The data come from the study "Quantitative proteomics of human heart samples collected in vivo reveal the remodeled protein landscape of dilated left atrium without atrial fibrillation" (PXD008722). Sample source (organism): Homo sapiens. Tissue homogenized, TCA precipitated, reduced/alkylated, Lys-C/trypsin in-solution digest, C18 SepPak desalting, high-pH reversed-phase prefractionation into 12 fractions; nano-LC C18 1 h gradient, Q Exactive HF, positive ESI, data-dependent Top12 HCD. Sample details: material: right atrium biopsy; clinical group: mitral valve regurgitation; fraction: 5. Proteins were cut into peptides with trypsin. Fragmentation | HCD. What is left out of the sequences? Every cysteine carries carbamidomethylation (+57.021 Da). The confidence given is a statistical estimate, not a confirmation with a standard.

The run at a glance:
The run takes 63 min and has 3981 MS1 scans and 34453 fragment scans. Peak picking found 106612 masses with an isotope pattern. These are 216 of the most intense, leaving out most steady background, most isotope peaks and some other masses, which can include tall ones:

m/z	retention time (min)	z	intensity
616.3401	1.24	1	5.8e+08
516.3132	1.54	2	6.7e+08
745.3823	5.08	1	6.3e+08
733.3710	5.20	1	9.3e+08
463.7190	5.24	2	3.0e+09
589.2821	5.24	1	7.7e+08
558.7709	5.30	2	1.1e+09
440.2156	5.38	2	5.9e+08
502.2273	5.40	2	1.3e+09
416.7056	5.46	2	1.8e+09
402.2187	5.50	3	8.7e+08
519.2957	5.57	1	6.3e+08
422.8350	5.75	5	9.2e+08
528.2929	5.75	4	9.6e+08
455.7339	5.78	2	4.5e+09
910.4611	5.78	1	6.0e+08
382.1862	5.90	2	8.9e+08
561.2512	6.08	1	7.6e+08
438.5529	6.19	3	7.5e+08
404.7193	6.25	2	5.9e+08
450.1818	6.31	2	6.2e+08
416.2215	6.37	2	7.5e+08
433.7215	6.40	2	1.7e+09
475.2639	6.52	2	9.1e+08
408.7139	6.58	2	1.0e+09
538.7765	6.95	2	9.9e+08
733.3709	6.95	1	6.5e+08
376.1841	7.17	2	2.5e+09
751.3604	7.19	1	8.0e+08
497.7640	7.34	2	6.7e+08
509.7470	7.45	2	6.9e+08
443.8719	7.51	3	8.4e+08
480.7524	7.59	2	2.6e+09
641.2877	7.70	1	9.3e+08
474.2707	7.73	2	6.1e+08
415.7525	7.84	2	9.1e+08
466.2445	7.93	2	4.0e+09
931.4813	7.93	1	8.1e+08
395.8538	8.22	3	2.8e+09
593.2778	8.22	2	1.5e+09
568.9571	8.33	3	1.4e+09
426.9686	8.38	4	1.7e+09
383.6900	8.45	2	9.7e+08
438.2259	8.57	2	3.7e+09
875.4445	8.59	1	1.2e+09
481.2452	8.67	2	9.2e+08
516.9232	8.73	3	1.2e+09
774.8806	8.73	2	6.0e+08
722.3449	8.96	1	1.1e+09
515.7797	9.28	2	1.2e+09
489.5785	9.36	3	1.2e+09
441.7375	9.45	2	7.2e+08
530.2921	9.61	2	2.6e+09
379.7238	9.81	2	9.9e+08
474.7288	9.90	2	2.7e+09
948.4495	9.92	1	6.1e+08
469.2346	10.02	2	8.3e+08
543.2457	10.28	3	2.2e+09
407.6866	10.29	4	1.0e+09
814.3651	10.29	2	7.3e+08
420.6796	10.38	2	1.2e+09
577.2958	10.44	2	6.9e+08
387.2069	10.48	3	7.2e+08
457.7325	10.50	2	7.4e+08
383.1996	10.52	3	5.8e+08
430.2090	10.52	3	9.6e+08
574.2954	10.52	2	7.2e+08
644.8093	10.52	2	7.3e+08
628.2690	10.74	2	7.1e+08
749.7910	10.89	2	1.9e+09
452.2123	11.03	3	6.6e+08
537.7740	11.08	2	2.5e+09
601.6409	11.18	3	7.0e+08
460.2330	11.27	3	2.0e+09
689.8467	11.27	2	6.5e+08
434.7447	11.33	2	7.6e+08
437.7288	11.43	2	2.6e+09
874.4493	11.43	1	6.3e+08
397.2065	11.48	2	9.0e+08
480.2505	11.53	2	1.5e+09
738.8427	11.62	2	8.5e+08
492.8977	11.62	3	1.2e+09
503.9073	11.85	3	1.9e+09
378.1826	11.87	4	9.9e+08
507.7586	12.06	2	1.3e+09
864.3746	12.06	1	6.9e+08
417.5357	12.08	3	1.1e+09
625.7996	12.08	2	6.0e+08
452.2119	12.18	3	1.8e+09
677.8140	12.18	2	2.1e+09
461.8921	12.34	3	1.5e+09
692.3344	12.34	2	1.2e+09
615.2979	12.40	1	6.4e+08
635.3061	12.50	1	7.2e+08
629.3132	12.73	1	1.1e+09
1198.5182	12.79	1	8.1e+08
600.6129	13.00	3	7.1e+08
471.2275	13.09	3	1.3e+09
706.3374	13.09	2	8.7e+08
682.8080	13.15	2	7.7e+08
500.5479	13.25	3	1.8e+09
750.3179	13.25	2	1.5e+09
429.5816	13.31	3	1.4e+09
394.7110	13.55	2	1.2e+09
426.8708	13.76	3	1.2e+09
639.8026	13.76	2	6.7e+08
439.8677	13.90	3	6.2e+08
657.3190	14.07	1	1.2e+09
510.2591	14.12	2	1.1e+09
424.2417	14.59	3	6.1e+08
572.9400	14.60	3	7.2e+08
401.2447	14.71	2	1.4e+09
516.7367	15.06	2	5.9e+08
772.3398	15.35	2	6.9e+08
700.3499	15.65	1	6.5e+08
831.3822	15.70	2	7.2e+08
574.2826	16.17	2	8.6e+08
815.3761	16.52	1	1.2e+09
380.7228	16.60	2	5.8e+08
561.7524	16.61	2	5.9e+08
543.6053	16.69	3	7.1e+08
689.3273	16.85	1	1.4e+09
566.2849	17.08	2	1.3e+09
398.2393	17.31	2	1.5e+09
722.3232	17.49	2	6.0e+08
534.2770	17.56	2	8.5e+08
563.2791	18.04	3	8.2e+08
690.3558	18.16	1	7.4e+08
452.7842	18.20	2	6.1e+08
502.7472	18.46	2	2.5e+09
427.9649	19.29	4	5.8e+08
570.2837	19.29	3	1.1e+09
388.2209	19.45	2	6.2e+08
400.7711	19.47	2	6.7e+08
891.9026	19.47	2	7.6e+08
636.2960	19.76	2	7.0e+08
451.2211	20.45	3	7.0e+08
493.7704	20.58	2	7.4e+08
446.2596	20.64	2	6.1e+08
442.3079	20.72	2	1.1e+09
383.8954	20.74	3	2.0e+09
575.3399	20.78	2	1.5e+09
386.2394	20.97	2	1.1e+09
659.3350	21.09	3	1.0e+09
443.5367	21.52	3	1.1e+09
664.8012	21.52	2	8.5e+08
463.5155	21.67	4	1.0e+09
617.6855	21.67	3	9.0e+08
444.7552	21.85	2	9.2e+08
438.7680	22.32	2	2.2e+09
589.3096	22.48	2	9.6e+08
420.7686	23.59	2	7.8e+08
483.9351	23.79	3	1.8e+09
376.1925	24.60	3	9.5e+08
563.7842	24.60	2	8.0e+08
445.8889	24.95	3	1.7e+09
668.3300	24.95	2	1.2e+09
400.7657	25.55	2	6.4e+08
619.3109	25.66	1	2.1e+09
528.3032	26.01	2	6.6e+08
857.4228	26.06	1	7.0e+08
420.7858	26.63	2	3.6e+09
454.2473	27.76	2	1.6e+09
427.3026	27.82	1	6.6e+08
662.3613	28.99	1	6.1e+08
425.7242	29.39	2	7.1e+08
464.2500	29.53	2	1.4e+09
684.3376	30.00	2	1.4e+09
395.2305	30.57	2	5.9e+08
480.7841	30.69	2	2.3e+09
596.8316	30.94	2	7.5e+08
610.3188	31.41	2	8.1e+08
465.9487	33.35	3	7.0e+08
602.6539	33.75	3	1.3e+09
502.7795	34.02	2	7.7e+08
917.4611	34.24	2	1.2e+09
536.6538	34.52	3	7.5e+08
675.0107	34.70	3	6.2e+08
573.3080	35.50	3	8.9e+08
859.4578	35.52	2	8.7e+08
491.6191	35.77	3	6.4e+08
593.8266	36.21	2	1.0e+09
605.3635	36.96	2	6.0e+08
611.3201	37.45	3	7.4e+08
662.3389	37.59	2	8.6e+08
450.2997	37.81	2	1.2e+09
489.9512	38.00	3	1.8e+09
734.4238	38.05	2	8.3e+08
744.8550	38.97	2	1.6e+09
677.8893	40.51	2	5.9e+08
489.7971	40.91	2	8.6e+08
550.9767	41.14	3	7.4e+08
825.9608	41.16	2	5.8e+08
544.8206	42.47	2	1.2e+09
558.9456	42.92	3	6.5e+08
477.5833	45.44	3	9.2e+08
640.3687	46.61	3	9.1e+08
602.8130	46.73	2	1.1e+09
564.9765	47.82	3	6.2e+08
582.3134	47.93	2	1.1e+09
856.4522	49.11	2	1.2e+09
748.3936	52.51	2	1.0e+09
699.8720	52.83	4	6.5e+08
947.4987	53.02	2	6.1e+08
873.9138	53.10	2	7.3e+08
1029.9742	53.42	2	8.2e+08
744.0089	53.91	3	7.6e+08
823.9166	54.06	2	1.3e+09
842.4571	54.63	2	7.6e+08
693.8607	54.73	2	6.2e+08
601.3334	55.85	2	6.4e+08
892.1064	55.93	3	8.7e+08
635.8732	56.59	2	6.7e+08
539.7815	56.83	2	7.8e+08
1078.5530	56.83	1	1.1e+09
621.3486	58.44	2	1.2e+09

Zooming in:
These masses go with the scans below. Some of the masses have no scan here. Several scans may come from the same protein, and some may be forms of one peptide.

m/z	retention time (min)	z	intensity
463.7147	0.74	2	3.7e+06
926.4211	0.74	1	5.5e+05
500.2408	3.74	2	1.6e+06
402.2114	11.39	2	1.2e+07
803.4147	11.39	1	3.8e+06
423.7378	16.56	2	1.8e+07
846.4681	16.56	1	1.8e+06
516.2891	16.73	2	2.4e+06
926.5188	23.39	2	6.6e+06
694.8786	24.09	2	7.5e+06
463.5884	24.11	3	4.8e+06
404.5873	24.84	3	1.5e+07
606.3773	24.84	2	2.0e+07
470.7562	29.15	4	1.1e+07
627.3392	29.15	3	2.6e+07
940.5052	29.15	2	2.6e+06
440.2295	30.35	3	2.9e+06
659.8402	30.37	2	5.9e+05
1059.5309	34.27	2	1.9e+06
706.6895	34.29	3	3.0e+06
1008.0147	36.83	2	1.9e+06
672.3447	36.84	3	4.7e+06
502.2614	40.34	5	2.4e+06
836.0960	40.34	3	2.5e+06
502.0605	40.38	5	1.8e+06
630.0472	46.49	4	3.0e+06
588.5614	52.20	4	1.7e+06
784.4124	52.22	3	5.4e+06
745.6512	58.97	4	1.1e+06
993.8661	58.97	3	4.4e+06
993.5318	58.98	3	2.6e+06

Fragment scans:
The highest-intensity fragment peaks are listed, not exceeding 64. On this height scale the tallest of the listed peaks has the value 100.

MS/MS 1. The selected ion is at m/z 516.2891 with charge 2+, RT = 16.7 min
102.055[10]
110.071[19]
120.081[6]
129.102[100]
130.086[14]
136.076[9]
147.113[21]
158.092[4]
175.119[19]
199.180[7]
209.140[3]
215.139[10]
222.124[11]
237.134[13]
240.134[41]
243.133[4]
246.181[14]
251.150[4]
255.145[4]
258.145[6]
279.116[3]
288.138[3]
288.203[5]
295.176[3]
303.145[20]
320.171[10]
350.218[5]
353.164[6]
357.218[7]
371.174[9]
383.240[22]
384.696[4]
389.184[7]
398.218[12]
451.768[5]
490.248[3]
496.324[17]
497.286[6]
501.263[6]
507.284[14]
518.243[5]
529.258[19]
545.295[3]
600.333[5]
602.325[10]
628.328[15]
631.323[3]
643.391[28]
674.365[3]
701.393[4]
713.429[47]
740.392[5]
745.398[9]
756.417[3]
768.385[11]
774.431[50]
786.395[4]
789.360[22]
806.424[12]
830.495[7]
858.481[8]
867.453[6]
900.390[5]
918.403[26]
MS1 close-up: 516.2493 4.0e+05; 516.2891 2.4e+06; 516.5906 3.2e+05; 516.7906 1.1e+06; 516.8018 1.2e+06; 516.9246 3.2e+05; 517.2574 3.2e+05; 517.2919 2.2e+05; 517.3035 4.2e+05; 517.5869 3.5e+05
ID: EKMFLHVK 99%
Fragment ions: a1 = 102.055 | H immonium = 110.071 | F immonium = 120.081 | y1-18 = 129.102 | y1-17 = 130.086 | y1 = 147.113 | b2-18 = 240.134 | y2 = 246.181 | b2 = 258.145 | int(LHV) = 350.218 | b3-18 = 371.174 | y3 = 383.240 | b6-18^2 = 384.696 | b3 = 389.184 | int(FLH) = 398.218 | y7^2 = 451.768 | y4 = 496.324 | int(FLHV) = 497.286 | p-18^2 = 507.284 | b4-18 = 518.243 | int(MFLH) = 529.258 | b5-18 = 631.323 | y5 = 643.391 | b6-18 = 768.385 | y6 = 774.431 | b6 = 786.395 | b7-18 = 867.453
Probable second peptide in the scan: YRPGTVALR (2+), giving y1 = 175.119 | y2 = 288.203 | b2 = 320.171 | b6 = 674.365 | y7 = 713.429 | b7 = 745.398 | b8 = 858.481

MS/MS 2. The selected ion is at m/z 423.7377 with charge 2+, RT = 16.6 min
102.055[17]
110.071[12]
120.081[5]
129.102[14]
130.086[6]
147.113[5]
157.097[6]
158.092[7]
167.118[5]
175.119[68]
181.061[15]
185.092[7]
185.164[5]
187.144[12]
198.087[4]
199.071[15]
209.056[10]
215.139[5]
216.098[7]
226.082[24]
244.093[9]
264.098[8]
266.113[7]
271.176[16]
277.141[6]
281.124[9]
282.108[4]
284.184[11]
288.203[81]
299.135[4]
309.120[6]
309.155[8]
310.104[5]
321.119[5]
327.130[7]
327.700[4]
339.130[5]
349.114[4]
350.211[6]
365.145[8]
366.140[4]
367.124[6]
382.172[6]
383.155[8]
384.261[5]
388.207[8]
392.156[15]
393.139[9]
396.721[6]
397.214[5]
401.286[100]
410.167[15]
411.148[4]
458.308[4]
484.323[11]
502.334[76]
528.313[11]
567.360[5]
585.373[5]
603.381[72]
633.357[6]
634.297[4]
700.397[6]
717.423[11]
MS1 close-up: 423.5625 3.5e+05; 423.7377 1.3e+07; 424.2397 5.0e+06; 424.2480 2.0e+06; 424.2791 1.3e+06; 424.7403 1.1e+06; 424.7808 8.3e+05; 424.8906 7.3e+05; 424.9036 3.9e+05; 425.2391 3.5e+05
ID: ENTTLLR 99%
Fragment ions: a1 = 102.055 | y1-17 = 158.092 | y1 = 175.119 | int(TL-28) = 187.144 | int(TL) = 215.139 | a2 = 216.098 | b2-18 = 226.082 | b2 = 244.093 | y2-17 = 271.176 | y2 = 288.203 | b3-18 = 327.130 | y6-18^2 = 350.211 | y3-17 = 384.261 | y3 = 401.286 | y4-18 = 484.323 | y4 = 502.334 | y5-18 = 585.373 | y5 = 603.381 | y6-17 = 700.397 | y6 = 717.423

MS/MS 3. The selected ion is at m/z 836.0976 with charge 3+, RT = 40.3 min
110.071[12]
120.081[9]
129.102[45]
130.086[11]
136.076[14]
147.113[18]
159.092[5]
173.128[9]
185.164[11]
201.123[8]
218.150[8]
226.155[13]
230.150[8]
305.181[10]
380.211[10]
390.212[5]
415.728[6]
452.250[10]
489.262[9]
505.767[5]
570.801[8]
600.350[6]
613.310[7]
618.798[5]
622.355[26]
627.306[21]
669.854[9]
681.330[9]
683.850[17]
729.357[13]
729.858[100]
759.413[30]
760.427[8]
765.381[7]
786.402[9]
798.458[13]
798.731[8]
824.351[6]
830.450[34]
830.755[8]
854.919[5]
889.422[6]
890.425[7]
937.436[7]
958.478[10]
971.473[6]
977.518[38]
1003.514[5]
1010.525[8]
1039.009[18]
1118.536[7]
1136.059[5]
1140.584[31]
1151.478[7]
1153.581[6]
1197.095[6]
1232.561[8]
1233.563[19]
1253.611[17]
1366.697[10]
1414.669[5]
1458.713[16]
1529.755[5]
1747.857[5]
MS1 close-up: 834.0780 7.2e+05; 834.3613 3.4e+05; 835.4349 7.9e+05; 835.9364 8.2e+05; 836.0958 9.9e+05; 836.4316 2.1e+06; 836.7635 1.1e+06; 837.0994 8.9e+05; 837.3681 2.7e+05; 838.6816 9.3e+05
ID: ISTKPRDPDNELYFAHGLFSAK 99%
Fragment ions: H immonium = 110.071 | F immonium = 120.081 | y1-18 = 129.102 | y1-17 = 130.086 | Y immonium = 136.076 | y1 = 147.113 | a2 = 173.128 | b2 = 201.123 | y2 = 218.150 | int(KP) = 226.155 | int(TK) = 230.150 | y3 = 305.181 | y7^2 = 380.211 | y8^2 = 415.728 | y4 = 452.250 | y9^2 = 489.262 | b9^2 = 505.767 | b11-17^2 = 618.798 | y6 = 622.355 | b11^2 = 627.306 | b12^2 = 683.850 | y7 = 759.413 | b13^2 = 765.381 | y8 = 830.450 | y15^2 = 854.919 | b17^2 = 971.473 | y9 = 977.518 | b9 = 1010.525 | y18^2 = 1039.009 | b20-18^2 = 1136.059 | y10 = 1140.584 | y20^2 = 1153.581 | y21^2 = 1197.095 | b11 = 1253.611 | b12 = 1366.697 | b13 = 1529.755 | b15 = 1747.857

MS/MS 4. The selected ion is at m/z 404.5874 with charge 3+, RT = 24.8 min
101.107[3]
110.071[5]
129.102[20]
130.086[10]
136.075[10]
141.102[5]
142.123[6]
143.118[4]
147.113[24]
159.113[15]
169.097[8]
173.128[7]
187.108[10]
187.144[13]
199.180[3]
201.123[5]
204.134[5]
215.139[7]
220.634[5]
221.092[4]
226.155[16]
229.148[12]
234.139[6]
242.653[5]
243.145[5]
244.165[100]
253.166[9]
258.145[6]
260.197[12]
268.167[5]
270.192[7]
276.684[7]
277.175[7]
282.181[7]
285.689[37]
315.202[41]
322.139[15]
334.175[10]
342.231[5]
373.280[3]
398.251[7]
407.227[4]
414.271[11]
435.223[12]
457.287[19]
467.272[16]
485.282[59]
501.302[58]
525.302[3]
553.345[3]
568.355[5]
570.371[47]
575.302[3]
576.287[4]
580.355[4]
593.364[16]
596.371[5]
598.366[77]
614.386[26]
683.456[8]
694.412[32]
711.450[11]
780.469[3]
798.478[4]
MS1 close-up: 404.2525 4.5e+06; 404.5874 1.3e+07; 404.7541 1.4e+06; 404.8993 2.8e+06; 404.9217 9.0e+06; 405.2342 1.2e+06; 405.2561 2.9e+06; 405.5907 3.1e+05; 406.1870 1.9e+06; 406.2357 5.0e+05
ID: LRQSLLSVAPK 99%
Fragment ions: K immonium = 101.107 | y1-18 = 129.102 | y1-17 = 130.086 | int(AP-28) = 141.102 | y1 = 147.113 | int(SV-28) = 159.113 | int(AP) = 169.097 | int(SL-28) = 173.128 | int(SV) = 187.108 | int(SL) = 201.123 | y2-18 = 226.155 | b4-18^2 = 234.139 | b4^2 = 243.145 | y2 = 244.165 | b2-17 = 253.166 | int(SVA) = 258.145 | int(VAP) = 268.167 | b2 = 270.192 | y3 = 315.202 | b3 = 398.251 | y4 = 414.271 | a4 = 457.287 | b4-18 = 467.272 | b4 = 485.282 | y5 = 501.302 | a5 = 570.371 | b5-18 = 580.355 | y6-18 = 596.371 | b5 = 598.366 | y6 = 614.386 | a6 = 683.456 | b6 = 711.450 | b7-18 = 780.469 | b7 = 798.478

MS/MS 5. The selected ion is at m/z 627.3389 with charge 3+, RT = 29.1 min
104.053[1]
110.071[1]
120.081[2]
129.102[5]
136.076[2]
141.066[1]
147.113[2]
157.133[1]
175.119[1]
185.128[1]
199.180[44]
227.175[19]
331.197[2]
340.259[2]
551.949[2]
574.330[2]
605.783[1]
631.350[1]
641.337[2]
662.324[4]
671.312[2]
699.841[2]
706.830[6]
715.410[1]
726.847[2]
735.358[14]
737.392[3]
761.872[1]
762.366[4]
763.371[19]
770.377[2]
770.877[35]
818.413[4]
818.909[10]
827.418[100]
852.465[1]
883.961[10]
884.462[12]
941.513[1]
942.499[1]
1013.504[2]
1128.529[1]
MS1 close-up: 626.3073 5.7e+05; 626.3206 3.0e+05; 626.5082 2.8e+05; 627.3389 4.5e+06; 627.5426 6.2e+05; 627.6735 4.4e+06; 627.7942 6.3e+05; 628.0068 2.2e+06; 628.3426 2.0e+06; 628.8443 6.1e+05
ID: LILAANRDEFYSRPSK 99%
Fragment ions: F immonium = 120.081 | y1-18 = 129.102 | Y immonium = 136.076 | y1 = 147.113 | int(LA-28) = 157.133 | int(LA) = 185.128 | a2 = 199.180 | b2 = 227.175 | y3 = 331.197 | b3 = 340.259 | y14^3 = 551.949 | y5 = 574.330 | y11^2 = 699.841 | y12-17^2 = 726.847 | y12^2 = 735.358 | y6 = 737.392 | y13-18^2 = 761.872 | y13-17^2 = 762.366 | y13^2 = 770.877 | y14-18^2 = 818.413 | y14-17^2 = 818.909 | y14^2 = 827.418 | y15^2 = 883.961 | y7 = 884.462 | y8 = 1013.504 | y9 = 1128.529

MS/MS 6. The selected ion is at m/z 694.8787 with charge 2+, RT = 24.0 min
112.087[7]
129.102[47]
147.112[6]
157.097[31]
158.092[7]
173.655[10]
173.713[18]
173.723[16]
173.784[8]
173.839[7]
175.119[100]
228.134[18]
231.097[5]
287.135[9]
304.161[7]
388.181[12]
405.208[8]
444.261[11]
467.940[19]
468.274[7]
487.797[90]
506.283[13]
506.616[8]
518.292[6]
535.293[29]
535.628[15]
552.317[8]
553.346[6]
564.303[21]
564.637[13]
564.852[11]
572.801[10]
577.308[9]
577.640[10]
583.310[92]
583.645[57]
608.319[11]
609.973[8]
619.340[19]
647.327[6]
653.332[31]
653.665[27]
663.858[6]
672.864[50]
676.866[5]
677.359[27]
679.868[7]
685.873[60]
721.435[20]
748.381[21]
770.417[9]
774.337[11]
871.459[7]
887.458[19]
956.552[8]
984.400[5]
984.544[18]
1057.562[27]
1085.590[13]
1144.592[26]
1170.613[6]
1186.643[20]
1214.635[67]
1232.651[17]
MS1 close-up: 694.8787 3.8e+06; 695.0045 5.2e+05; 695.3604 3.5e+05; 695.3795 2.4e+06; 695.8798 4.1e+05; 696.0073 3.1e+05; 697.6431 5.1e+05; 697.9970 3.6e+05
ID: GVASGLRETITER 99%
Fragment ions: R-17 immonium = 112.087 | a2 = 129.102 | b2 = 157.097 | y1-17 = 158.092 | y1 = 175.119 | b3 = 228.134 | int(ET) = 231.097 | y2-17 = 287.135 | y2 = 304.161 | y3-17 = 388.181 | y3 = 405.208 | y4 = 518.292 | y10-17^2 = 572.801 | y11-17^2 = 608.319 | y5 = 619.340 | p-18^2 = 685.873 | y6 = 748.381 | b8 = 770.417 | b9 = 871.459 | y7-17 = 887.458 | a10 = 956.552 | b10 = 984.544 | y9-17 = 1057.562 | b11 = 1085.590 | y10-17 = 1144.592 | a12 = 1186.643 | b12 = 1214.635 | y11 = 1232.651

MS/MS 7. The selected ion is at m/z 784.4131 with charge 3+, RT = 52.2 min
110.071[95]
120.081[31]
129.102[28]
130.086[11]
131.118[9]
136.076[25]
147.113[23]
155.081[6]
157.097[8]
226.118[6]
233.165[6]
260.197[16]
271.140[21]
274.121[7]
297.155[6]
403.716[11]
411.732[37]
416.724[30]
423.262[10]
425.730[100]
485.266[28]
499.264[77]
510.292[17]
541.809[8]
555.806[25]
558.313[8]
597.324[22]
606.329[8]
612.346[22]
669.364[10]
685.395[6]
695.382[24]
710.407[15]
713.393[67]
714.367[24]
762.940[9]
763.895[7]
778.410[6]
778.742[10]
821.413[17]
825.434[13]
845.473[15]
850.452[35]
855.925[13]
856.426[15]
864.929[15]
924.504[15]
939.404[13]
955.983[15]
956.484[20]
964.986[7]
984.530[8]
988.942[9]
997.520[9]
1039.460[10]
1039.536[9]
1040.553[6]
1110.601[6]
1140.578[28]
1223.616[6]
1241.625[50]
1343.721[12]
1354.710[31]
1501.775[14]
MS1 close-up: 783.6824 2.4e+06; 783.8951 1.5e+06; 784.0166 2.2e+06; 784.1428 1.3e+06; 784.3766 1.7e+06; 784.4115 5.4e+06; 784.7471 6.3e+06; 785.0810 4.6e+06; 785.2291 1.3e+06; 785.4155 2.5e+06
ID: GRGELVTHFLTTDVDSLSYLK 99%
Fragment ions: H immonium = 110.071 | F immonium = 120.081 | y1-18 = 129.102 | y1-17 = 130.086 | Y immonium = 136.076 | y1 = 147.113 | y2 = 260.197 | b8-18^2 = 416.724 | y3 = 423.262 | b8^2 = 425.730 | b9^2 = 499.264 | y4 = 510.292 | b10^2 = 555.806 | b11-18^2 = 597.324 | b11^2 = 606.329 | b6 = 612.346 | a7 = 685.395 | b7-18 = 695.382 | y6 = 710.407 | b7 = 713.393 | b13^2 = 714.367 | b14^2 = 763.895 | p-18^3 = 778.410 | p-17^3 = 778.742 | b15^2 = 821.413 | y7 = 825.434 | b8 = 850.452 | b16-18^2 = 855.925 | b16-18^2 isotope = 856.426 | b16^2 = 864.929 | y8 = 924.504 | b18-18^2 = 955.983 | b18-18^2 isotope = 956.484 | b18^2 = 964.986 | b9 = 997.520 | y9 = 1039.536 | b10 = 1110.601 | y10 = 1140.578 | y11-18 = 1223.616 | y11 = 1241.625 | y12 = 1354.710 | y13 = 1501.775

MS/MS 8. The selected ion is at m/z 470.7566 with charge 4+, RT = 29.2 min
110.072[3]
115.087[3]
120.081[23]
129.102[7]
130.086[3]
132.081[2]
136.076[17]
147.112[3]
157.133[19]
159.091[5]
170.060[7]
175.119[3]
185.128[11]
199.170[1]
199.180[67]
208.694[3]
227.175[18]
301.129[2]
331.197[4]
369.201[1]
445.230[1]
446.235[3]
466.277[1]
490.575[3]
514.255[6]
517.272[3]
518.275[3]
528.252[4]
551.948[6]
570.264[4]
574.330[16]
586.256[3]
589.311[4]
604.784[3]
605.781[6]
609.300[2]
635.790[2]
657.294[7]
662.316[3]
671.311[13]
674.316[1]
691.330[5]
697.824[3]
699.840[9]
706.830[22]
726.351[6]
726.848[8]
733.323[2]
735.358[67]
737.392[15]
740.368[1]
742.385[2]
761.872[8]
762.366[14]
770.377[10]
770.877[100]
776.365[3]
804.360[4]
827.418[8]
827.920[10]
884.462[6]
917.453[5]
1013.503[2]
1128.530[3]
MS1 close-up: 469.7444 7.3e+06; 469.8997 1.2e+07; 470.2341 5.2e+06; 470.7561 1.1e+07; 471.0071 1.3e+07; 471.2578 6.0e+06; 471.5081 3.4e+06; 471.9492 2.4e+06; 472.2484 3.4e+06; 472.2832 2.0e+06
Same neutral mass as scan 5, at another charge and at about the same time. Shared peaks include that scan's y7, y8, y9, y11^2, y12^2, y13^2, y14^2 and y14^3.
ID: LILAANRDEFYSRPSK 99%
Fragment ions: F immonium = 120.081 | y1-18 = 129.102 | y1-17 = 130.086 | Y immonium = 136.076 | y1 = 147.112 | int(LA-28) = 157.133 | int(LA) = 185.128 | a2 = 199.180 | b2 = 227.175 | y3 = 331.197 | y6^2 = 369.201 | y12^3 = 490.575 | y13^3 = 514.255 | b13^3 = 517.272 | y14^3 = 551.948 | y5 = 574.330 | y11-17^2 = 691.330 | y11^2 = 699.840 | y12-18^2 = 726.351 | y12-17^2 = 726.848 | y12^2 = 735.358 | y6 = 737.392 | y13-18^2 = 761.872 | y13-17^2 = 762.366 | y13^2 = 770.877 | y14^2 = 827.418 | y14^2 isotope = 827.920 | y7 = 884.462 | y8 = 1013.503 | y9 = 1128.530

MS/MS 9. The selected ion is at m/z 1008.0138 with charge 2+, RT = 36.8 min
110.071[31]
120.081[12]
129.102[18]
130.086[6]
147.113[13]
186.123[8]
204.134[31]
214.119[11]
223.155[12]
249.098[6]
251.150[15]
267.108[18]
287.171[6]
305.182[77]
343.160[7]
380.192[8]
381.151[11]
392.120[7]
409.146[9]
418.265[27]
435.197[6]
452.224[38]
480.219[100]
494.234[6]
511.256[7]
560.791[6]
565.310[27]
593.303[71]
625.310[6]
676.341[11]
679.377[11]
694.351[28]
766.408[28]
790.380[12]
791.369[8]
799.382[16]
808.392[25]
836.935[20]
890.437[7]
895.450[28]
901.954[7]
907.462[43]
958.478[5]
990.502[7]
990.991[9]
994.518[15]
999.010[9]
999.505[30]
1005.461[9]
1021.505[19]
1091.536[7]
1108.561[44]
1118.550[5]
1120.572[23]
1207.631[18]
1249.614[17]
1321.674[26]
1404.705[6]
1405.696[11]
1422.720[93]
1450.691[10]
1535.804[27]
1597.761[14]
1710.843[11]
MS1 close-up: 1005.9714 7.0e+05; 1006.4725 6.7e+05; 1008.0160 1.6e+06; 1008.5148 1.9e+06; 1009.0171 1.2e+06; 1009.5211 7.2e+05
ID: VNEHITNVNVESNFITGK 99%
Fragment ions: H immonium = 110.071 | F immonium = 120.081 | y1-18 = 129.102 | y1-17 = 130.086 | y1 = 147.113 | a2 = 186.123 | y2 = 204.134 | b2 = 214.119 | int(HI-28) = 223.155 | int(EH-18) = 249.098 | int(HI) = 251.150 | int(EH) = 267.108 | y3-18 = 287.171 | y3 = 305.182 | b3 = 343.160 | int(EHI) = 380.192 | int(NEH) = 381.151 | y4 = 418.265 | a4 = 452.224 | b4 = 480.219 | int(NEHI) = 494.234 | b9^2 = 511.256 | b10^2 = 560.791 | a5 = 565.310 | b5 = 593.303 | b11^2 = 625.310 | b6-18 = 676.341 | y6 = 679.377 | b6 = 694.351 | y7 = 766.408 | b7-18 = 790.380 | b7-17 = 791.369 | b14^2 = 799.382 | b7 = 808.392 | y15^2 = 836.935 | b8-17 = 890.437 | y8 = 895.450 | b8 = 907.462 | y17^2 = 958.478 | y9 = 994.518 | p-18^2 = 999.010 | p-17^2 = 999.505 | b9 = 1021.505 | y10-17 = 1091.536 | y10 = 1108.561 | b10 = 1120.572 | y11 = 1207.631 | b11 = 1249.614 | y12 = 1321.674 | y13-18 = 1404.705 | y13-17 = 1405.696 | y13 = 1422.720 | b13 = 1450.691 | y14 = 1535.804 | b14 = 1597.761 | b15 = 1710.843

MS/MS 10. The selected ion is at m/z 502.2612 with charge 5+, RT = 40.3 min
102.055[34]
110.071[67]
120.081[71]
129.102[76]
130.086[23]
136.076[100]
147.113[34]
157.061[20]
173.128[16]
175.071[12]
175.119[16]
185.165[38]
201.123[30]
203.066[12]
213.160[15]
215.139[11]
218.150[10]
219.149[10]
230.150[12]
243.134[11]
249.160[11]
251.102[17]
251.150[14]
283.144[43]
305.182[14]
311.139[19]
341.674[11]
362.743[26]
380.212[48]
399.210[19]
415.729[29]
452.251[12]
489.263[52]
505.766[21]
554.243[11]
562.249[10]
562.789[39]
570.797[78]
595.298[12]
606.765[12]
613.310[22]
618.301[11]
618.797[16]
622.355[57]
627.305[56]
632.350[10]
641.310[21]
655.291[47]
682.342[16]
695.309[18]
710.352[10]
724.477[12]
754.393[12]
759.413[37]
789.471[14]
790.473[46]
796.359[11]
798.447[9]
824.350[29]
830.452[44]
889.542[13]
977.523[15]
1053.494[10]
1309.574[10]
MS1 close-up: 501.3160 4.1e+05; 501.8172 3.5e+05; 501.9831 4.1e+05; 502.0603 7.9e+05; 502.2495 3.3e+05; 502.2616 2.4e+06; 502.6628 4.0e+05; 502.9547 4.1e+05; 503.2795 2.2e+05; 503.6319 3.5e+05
ID: ISTKPRDPDNELYFAHGLFSAK selected as M+1 99%
Fragment ions: E immonium = 102.055 | H immonium = 110.071 | F immonium = 120.081 | y1-18 = 129.102 | y1-17 = 130.086 | Y immonium = 136.076 | y1 = 147.113 | a2 = 173.128 | b2 = 201.123 | int(EL-28) = 215.139 | y2 = 218.150 | int(TK) = 230.150 | int(EL) = 243.134 | int(YF-28) = 283.144 | y3 = 305.182 | int(YF) = 311.139 | y7^2 = 380.212 | y8^2 = 415.729 | y4 = 452.251 | y9^2 = 489.263 | b9^2 = 505.766 | b10^2 = 562.789 | y10^2 = 570.797 | b11-18^2 = 618.301 | b11-17^2 = 618.797 | y6 = 622.355 | b11^2 = 627.305 | int(PRDPDN) = 695.309 | y7 = 759.413 | b7 = 798.447 | y8 = 830.452 | y9 = 977.523

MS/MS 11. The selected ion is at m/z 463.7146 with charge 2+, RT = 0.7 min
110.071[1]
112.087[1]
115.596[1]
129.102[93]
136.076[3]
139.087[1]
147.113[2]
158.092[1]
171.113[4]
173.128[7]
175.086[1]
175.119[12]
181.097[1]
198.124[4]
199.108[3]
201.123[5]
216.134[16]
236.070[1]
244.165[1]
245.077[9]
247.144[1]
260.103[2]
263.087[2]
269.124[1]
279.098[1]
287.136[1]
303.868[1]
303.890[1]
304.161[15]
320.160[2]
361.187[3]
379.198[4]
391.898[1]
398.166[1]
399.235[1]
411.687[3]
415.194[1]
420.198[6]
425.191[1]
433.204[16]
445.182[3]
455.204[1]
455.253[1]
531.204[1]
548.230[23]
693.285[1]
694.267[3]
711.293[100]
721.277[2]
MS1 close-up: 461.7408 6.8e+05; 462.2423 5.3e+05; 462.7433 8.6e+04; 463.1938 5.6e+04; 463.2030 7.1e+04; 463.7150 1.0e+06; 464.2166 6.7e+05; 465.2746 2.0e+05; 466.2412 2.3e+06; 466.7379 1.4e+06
ID: SKYDEER 99%
Fragment ions: R-17 immonium = 112.087 | Y immonium = 136.076 | y1-17 = 158.092 | y1 = 175.119 | b2-18 = 198.124 | b2-17 = 199.108 | b2 = 216.134 | int(DE) = 245.077 | int(YD) = 279.098 | y2-17 = 287.136 | y2 = 304.161 | b3-18 = 361.187 | b3 = 379.198 | y6-17^2 = 411.687 | y3-18 = 415.194 | y6^2 = 420.198 | y3 = 433.204 | p-17^2 = 455.204 | y4-17 = 531.204 | y4 = 548.230 | y5-18 = 693.285 | y5-17 = 694.267 | y5 = 711.293

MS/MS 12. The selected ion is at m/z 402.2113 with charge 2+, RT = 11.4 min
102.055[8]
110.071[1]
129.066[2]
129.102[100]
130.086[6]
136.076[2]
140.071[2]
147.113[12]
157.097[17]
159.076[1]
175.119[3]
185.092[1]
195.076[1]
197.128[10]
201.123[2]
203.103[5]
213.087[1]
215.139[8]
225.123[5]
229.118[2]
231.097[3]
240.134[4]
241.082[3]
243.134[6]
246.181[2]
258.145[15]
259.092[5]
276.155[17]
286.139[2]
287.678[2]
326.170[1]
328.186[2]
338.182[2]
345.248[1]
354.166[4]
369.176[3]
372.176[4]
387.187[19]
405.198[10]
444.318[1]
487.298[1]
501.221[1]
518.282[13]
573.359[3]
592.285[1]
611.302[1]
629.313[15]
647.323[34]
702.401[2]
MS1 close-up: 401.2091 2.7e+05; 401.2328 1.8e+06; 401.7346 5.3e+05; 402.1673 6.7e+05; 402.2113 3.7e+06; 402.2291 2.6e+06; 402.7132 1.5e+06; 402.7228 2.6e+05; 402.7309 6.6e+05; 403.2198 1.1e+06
ID: GVEIEEK 90%; or GVELEEK 10%
The I/L forms fit the peaks equally well.
Fragment ions under the best match: E immonium = 102.055 | a2 = 129.102 | y1-17 = 130.086 | y1 = 147.113 | b2 = 157.097 | int(VE-28) = 201.123 | int(EI-28) = 215.139 | int(EI-18) = 225.123 | int(VE) = 229.118 | int(EE-18) = 241.082 | int(EI) = 243.134 | a3 = 258.145 | int(EE) = 259.092 | y2 = 276.155 | b3 = 286.139 | int(EIE-18) = 354.166 | int(EIE) = 372.176 | y3-18 = 387.187 | y3 = 405.198 | int(EIEE) = 501.221 | y4 = 518.282 | y5-18 = 629.313 | y5 = 647.323
Probable second peptide in the scan: TEEVVVK (2+), giving b2 = 231.097 | y2 = 246.181 | y3 = 345.248 | y4 = 444.318 | y5 = 573.359 | y6 = 702.401

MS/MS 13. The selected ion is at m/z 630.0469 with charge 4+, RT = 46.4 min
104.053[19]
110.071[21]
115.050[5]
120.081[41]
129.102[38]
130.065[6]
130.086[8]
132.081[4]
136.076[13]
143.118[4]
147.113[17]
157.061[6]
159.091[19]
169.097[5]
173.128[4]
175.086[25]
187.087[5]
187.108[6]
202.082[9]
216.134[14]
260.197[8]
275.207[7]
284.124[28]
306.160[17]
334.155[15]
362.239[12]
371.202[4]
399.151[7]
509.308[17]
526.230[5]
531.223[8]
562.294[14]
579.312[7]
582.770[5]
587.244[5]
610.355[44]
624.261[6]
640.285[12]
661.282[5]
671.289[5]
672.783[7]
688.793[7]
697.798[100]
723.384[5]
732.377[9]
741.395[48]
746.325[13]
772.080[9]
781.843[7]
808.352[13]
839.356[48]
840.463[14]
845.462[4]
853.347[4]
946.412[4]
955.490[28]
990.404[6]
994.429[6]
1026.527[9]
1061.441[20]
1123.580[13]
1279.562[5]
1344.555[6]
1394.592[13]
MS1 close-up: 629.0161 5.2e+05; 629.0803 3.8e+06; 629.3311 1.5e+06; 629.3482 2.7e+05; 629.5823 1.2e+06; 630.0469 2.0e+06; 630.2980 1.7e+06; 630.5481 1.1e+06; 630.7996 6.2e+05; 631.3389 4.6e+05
ID: FWAHEHWGLDDPADVMTFSKK 99%
Fragment ions: M immonium = 104.053 | H immonium = 110.071 | F immonium = 120.081 | y1-18 = 129.102 | y1-17 = 130.086 | y1 = 147.113 | W immonium = 159.091 | int(PA) = 169.097 | int(SK) = 216.134 | y2 = 275.207 | int(DPA) = 284.124 | a2 = 306.160 | b2 = 334.155 | y3 = 362.239 | y6^2 = 371.202 | int(DDPA) = 399.151 | y4 = 509.308 | b8^2 = 526.230 | y10^2 = 562.294 | b9^2 = 582.770 | y5 = 610.355 | b10^2 = 640.285 | b5 = 671.289 | b11-18^2 = 688.793 | b11^2 = 697.798 | y6-18 = 723.384 | y6 = 741.395 | b12^2 = 746.325 | b13^2 = 781.843 | b6 = 808.352 | b14^2 = 839.356 | y7 = 840.463 | y8 = 955.490 | b7 = 994.429 | y9 = 1026.527 | y10 = 1123.580 | b10 = 1279.562 | b11 = 1394.592

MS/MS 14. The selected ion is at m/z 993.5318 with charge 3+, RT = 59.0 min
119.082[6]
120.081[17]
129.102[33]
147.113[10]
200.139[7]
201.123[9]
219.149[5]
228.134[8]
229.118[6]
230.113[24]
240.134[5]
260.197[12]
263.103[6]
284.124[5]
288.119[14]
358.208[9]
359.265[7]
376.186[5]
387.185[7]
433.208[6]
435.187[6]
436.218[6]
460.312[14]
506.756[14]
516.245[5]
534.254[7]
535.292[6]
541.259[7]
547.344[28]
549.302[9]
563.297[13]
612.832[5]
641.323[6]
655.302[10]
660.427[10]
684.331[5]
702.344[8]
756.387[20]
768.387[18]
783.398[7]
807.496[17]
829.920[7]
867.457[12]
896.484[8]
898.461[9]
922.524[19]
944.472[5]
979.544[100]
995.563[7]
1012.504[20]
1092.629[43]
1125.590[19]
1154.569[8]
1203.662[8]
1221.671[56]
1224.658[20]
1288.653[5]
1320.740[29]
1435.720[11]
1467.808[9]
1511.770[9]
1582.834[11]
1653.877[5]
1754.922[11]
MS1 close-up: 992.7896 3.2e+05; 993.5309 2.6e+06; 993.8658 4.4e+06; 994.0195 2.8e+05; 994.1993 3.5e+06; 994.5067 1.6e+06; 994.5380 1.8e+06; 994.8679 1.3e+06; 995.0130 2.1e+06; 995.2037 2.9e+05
ID: TQKPGESGINIVTADFVELGDFISTVIK 99%
Fragment ions: F immonium = 120.081 | y1-18 = 129.102 | y1 = 147.113 | int(VT) = 201.123 | b4^2 = 228.134 | int(VE) = 229.118 | b2 = 230.113 | y2 = 260.197 | int(DF) = 263.103 | int(PGE) = 284.124 | int(TAD) = 288.119 | b3 = 358.208 | y3 = 359.265 | int(FVE) = 376.186 | int(ESGI) = 387.185 | int(ADFV) = 433.208 | int(TADF) = 435.187 | y4 = 460.312 | b10^2 = 506.756 | int(PGESGI) = 541.259 | y5 = 547.344 | b11^2 = 563.297 | b12^2 = 612.832 | b6 = 641.323 | y6 = 660.427 | b15^2 = 756.387 | y7 = 807.496 | b16^2 = 829.920 | b9 = 898.461 | y8 = 922.524 | y9 = 979.544 | b10 = 1012.504 | y10 = 1092.629 | b11 = 1125.590 | y11-18 = 1203.662 | y11 = 1221.671 | b12 = 1224.658 | y12 = 1320.740 | y13 = 1467.808 | b15 = 1511.770 | y14 = 1582.834 | y15 = 1653.877 | y16 = 1754.922

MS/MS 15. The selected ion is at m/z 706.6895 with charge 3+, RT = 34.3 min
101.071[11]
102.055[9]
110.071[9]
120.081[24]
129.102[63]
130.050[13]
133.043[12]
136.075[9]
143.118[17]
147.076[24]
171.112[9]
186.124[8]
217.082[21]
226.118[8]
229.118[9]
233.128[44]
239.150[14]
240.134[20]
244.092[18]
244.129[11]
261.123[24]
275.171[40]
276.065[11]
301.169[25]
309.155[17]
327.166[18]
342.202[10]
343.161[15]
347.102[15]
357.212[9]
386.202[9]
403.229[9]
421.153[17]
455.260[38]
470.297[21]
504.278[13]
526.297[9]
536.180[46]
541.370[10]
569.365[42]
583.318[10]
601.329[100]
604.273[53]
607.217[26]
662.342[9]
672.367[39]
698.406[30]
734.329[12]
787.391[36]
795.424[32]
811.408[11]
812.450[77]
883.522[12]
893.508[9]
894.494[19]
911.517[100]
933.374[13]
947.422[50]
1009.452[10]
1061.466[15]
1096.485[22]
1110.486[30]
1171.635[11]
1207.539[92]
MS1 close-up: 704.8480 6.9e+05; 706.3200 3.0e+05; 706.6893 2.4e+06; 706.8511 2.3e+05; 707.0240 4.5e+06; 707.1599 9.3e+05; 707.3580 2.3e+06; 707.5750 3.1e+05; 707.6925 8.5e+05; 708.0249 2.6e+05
ID: KDLLVENVPYCDAPTQKQ 99%
Fragment ions: Q immonium = 101.071 | E immonium = 102.055 | y1-17 = 130.050 | C(cam) immonium = 133.043 | Y immonium = 136.075 | y1 = 147.076 | b2-18 = 226.118 | int(DL) = 229.118 | int(PY-28) = 233.128 | int(EN) = 244.092 | b2 = 244.129 | int(PY) = 261.123 | y2 = 275.171 | int(CD) = 276.065 | y5^2 = 301.169 | int(PTQ-18) = 309.155 | int(PTQ) = 327.166 | int(DLL) = 342.202 | int(VEN) = 343.161 | int(CDA) = 347.102 | b3 = 357.212 | y3-17 = 386.202 | y3 = 403.229 | int(PYC) = 421.153 | int(PTQK) = 455.260 | b4 = 470.297 | y4 = 504.278 | int(PYCD) = 536.180 | a5 = 541.370 | b5 = 569.365 | y5-18 = 583.318 | y5 = 601.329 | y10^2 = 604.273 | int(PYCDA) = 607.217 | y6 = 672.367 | b6 = 698.406 | y7 = 787.391 | b7-17 = 795.424 | b7 = 812.450 | a8 = 883.522 | b8-18 = 893.508 | b8-17 = 894.494 | b8 = 911.517 | y8 = 947.422 | y9 = 1110.486 | b10 = 1171.635 | y10 = 1207.539

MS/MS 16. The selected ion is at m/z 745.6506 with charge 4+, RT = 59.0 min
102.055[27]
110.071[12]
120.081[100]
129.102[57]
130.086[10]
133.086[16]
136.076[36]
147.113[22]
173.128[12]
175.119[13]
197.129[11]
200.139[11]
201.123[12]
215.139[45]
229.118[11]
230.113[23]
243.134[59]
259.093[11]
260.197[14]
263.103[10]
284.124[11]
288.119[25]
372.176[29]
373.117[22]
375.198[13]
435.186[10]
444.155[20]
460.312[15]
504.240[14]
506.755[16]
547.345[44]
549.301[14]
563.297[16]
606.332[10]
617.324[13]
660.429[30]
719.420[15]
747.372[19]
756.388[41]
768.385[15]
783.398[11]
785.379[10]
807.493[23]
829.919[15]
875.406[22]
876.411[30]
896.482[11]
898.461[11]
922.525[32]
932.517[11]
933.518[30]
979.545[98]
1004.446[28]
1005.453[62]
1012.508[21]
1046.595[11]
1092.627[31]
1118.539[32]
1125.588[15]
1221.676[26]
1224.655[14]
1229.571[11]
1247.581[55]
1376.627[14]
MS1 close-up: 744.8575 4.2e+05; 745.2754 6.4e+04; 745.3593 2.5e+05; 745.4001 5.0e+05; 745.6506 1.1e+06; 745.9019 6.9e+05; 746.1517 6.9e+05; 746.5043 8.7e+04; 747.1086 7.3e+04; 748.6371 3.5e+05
ID: TQKPGESGINIVTADFVELGDFISTVIK selected as M+1 99%
Fragment ions: E immonium = 102.055 | F immonium = 120.081 | y1-18 = 129.102 | y1-17 = 130.086 | y1 = 147.113 | int(VT-28) = 173.128 | int(VT) = 201.123 | int(EL-28) = 215.139 | int(VE) = 229.118 | b2 = 230.113 | int(EL) = 243.134 | y2 = 260.197 | int(DF) = 263.103 | int(PGE) = 284.124 | int(TAD) = 288.119 | int(TADF) = 435.186 | y4 = 460.312 | b10^2 = 506.755 | y5 = 547.345 | b11^2 = 563.297 | y6 = 660.429 | b15^2 = 756.388 | b8 = 785.379 | y7 = 807.493 | b16^2 = 829.919 | b9 = 898.461 | y8 = 922.525 | y9 = 979.545 | b10 = 1012.508 | y10 = 1092.627 | b11 = 1125.588 | y11 = 1221.676 | b12 = 1224.655

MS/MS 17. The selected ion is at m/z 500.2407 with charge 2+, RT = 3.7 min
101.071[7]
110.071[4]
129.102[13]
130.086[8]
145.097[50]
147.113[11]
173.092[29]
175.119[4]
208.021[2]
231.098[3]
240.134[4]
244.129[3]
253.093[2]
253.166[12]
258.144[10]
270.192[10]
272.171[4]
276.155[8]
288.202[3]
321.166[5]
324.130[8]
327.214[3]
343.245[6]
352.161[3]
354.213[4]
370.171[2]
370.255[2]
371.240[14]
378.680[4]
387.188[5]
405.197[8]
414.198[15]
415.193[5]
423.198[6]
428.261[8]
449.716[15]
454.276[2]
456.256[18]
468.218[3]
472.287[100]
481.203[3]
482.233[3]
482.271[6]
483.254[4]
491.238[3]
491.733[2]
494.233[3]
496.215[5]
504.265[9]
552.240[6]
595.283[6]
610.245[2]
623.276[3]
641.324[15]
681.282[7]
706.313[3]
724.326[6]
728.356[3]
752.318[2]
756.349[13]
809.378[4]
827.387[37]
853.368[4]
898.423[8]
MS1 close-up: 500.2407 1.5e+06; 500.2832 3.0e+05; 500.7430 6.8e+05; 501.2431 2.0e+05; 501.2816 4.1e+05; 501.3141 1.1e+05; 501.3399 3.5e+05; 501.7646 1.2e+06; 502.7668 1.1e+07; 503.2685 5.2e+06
ID: TAADHVEEK 99%
Fragment ions: H immonium = 110.071 | y1-18 = 129.102 | y1-17 = 130.086 | a2 = 145.097 | y1 = 147.113 | b2 = 173.092 | b3 = 244.129 | int(DH) = 253.093 | y2-18 = 258.144 | y2 = 276.155 | y5^2 = 321.166 | int(ADH) = 324.130 | int(DHV) = 352.161 | y6^2 = 378.680 | y3-18 = 387.188 | y3 = 405.197 | y7^2 = 414.198 | int(ADHV) = 423.198 | y8^2 = 449.716 | a5 = 468.218 | int(DHVE) = 481.203 | p-18^2 = 491.238 | b5 = 496.215 | y4 = 504.265 | b6 = 595.283 | y5 = 641.324 | b7-18 = 706.313 | b7 = 724.326 | y6 = 756.349 | y7-18 = 809.378 | y7 = 827.387 | b8 = 853.368 | y8 = 898.423

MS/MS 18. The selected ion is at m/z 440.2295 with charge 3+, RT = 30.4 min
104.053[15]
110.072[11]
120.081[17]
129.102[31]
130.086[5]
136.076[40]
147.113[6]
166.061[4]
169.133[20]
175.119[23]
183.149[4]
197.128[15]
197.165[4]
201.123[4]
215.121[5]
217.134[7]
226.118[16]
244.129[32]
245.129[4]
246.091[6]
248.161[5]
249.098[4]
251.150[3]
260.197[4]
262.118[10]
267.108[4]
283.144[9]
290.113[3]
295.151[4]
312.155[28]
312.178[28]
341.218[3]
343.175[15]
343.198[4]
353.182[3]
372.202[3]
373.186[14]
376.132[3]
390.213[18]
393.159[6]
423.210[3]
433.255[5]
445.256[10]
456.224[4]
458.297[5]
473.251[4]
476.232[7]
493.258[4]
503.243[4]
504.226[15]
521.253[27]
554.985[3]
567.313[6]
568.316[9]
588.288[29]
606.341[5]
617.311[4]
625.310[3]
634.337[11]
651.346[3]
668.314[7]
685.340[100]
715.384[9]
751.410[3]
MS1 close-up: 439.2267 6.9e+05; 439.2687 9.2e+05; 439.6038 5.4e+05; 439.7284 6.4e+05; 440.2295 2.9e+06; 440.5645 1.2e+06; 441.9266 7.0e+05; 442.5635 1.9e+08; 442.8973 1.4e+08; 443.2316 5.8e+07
ID: KFNMIPFEHR 99%
Fragment ions: M immonium = 104.053 | H immonium = 110.072 | F immonium = 120.081 | y1 = 175.119 | int(PF-28) = 217.134 | int(PF) = 245.129 | int(NM) = 246.091 | int(EH-18) = 249.098 | int(FN) = 262.118 | int(EH) = 267.108 | y2-17 = 295.151 | y2 = 312.178 | y5^2 = 343.175 | b3-18 = 372.202 | b3-17 = 373.186 | b3 = 390.213 | int(FNM) = 393.159 | y3-18 = 423.210 | int(NMIP) = 456.224 | a4 = 493.258 | b4-18 = 503.243 | b4-17 = 504.226 | b4 = 521.253 | y4 = 588.288 | a5 = 606.341 | b5-17 = 617.311 | b5 = 634.337 | y5-17 = 668.314 | y5 = 685.340

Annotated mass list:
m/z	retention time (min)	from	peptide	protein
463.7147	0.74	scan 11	SKYDEER	EEA1 (or a close relative)
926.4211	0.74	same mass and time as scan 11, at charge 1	SKYDEER	EEA1 (or a close relative)
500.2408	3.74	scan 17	TAADHVEEK	RABEP1
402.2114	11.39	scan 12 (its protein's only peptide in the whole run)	GVEIEEK	PPCS (or a close relative) (rests on one peptide)
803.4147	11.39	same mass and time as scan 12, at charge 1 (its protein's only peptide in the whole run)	GVEIEEK	PPCS (or a close relative) (rests on one peptide)
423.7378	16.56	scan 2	ENTTLLR	LMOD2
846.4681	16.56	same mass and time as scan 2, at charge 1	ENTTLLR	LMOD2
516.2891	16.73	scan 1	EKMFLHVK	C9
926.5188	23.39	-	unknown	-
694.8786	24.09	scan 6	GVASGLRETITER	PLCXD3
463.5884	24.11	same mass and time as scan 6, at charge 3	GVASGLRETITER	PLCXD3
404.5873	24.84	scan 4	LRQSLLSVAPK	ABAT
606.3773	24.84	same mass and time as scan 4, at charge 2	LRQSLLSVAPK	ABAT
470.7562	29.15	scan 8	LILAANRDEFYSRPSK	TANGO2
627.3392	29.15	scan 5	LILAANRDEFYSRPSK	TANGO2
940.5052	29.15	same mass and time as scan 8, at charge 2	LILAANRDEFYSRPSK	TANGO2
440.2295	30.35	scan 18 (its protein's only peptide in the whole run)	KFNMIPFEHR	ARHGAP10 (rests on one peptide)
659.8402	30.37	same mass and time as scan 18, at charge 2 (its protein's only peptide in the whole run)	KFNMIPFEHR	ARHGAP10 (rests on one peptide)
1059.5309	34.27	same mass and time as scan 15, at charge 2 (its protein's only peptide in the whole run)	KDLLVENVPYCDAPTQKQ	LYRM7 (rests on one peptide)
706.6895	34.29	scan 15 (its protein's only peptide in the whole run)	KDLLVENVPYCDAPTQKQ	LYRM7 (rests on one peptide)
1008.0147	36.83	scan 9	VNEHITNVNVESNFITGK	LMOD2
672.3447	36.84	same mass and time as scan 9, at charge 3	VNEHITNVNVESNFITGK	LMOD2
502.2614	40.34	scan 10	ISTKPRDPDNELYFAHGLFSAK selected as M+1	PLCXD3
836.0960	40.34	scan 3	ISTKPRDPDNELYFAHGLFSAK	PLCXD3
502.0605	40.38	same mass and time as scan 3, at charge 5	ISTKPRDPDNELYFAHGLFSAK	PLCXD3
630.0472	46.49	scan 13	FWAHEHWGLDDPADVMTFSKK	ABAT
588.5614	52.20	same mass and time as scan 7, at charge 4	GRGELVTHFLTTDVDSLSYLK	TANGO2
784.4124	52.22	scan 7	GRGELVTHFLTTDVDSLSYLK	TANGO2
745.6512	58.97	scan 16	TQKPGESGINIVTADFVELGDFISTVIK selected as M+1	PLCXD3
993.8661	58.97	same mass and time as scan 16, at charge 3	TQKPGESGINIVTADFVELGDFISTVIK selected as M+1	PLCXD3
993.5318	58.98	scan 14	TQKPGESGINIVTADFVELGDFISTVIK	PLCXD3

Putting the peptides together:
- Scans 2 and 9: 2 peptides of Leiomodin-2 (LMOD2, Q6P5Q4). These scans cover residues 266-283 and 324-330 of its 547 residues.
- Scans 3, 6, 10, 14 and 16: 3 peptides of PI-PLC X domain-containing protein 3 (PLCXD3, Q63HM9). These scans cover residues 99-120, 259-271 and 282-309 of its 321 residues.
- Scans 4 and 13: 2 peptides of 4-aminobutyrate aminotransferase, mitochondrial (ABAT, P80404). These scans cover residues 143-153 and 338-358 of its 500 residues.
- Scans 5, 7 and 8: 2 peptides of Transport and Golgi organization protein 2 homolog (TANGO2, Q6ICL3). These scans cover residues 20-35 and 87-107 of its 276 residues.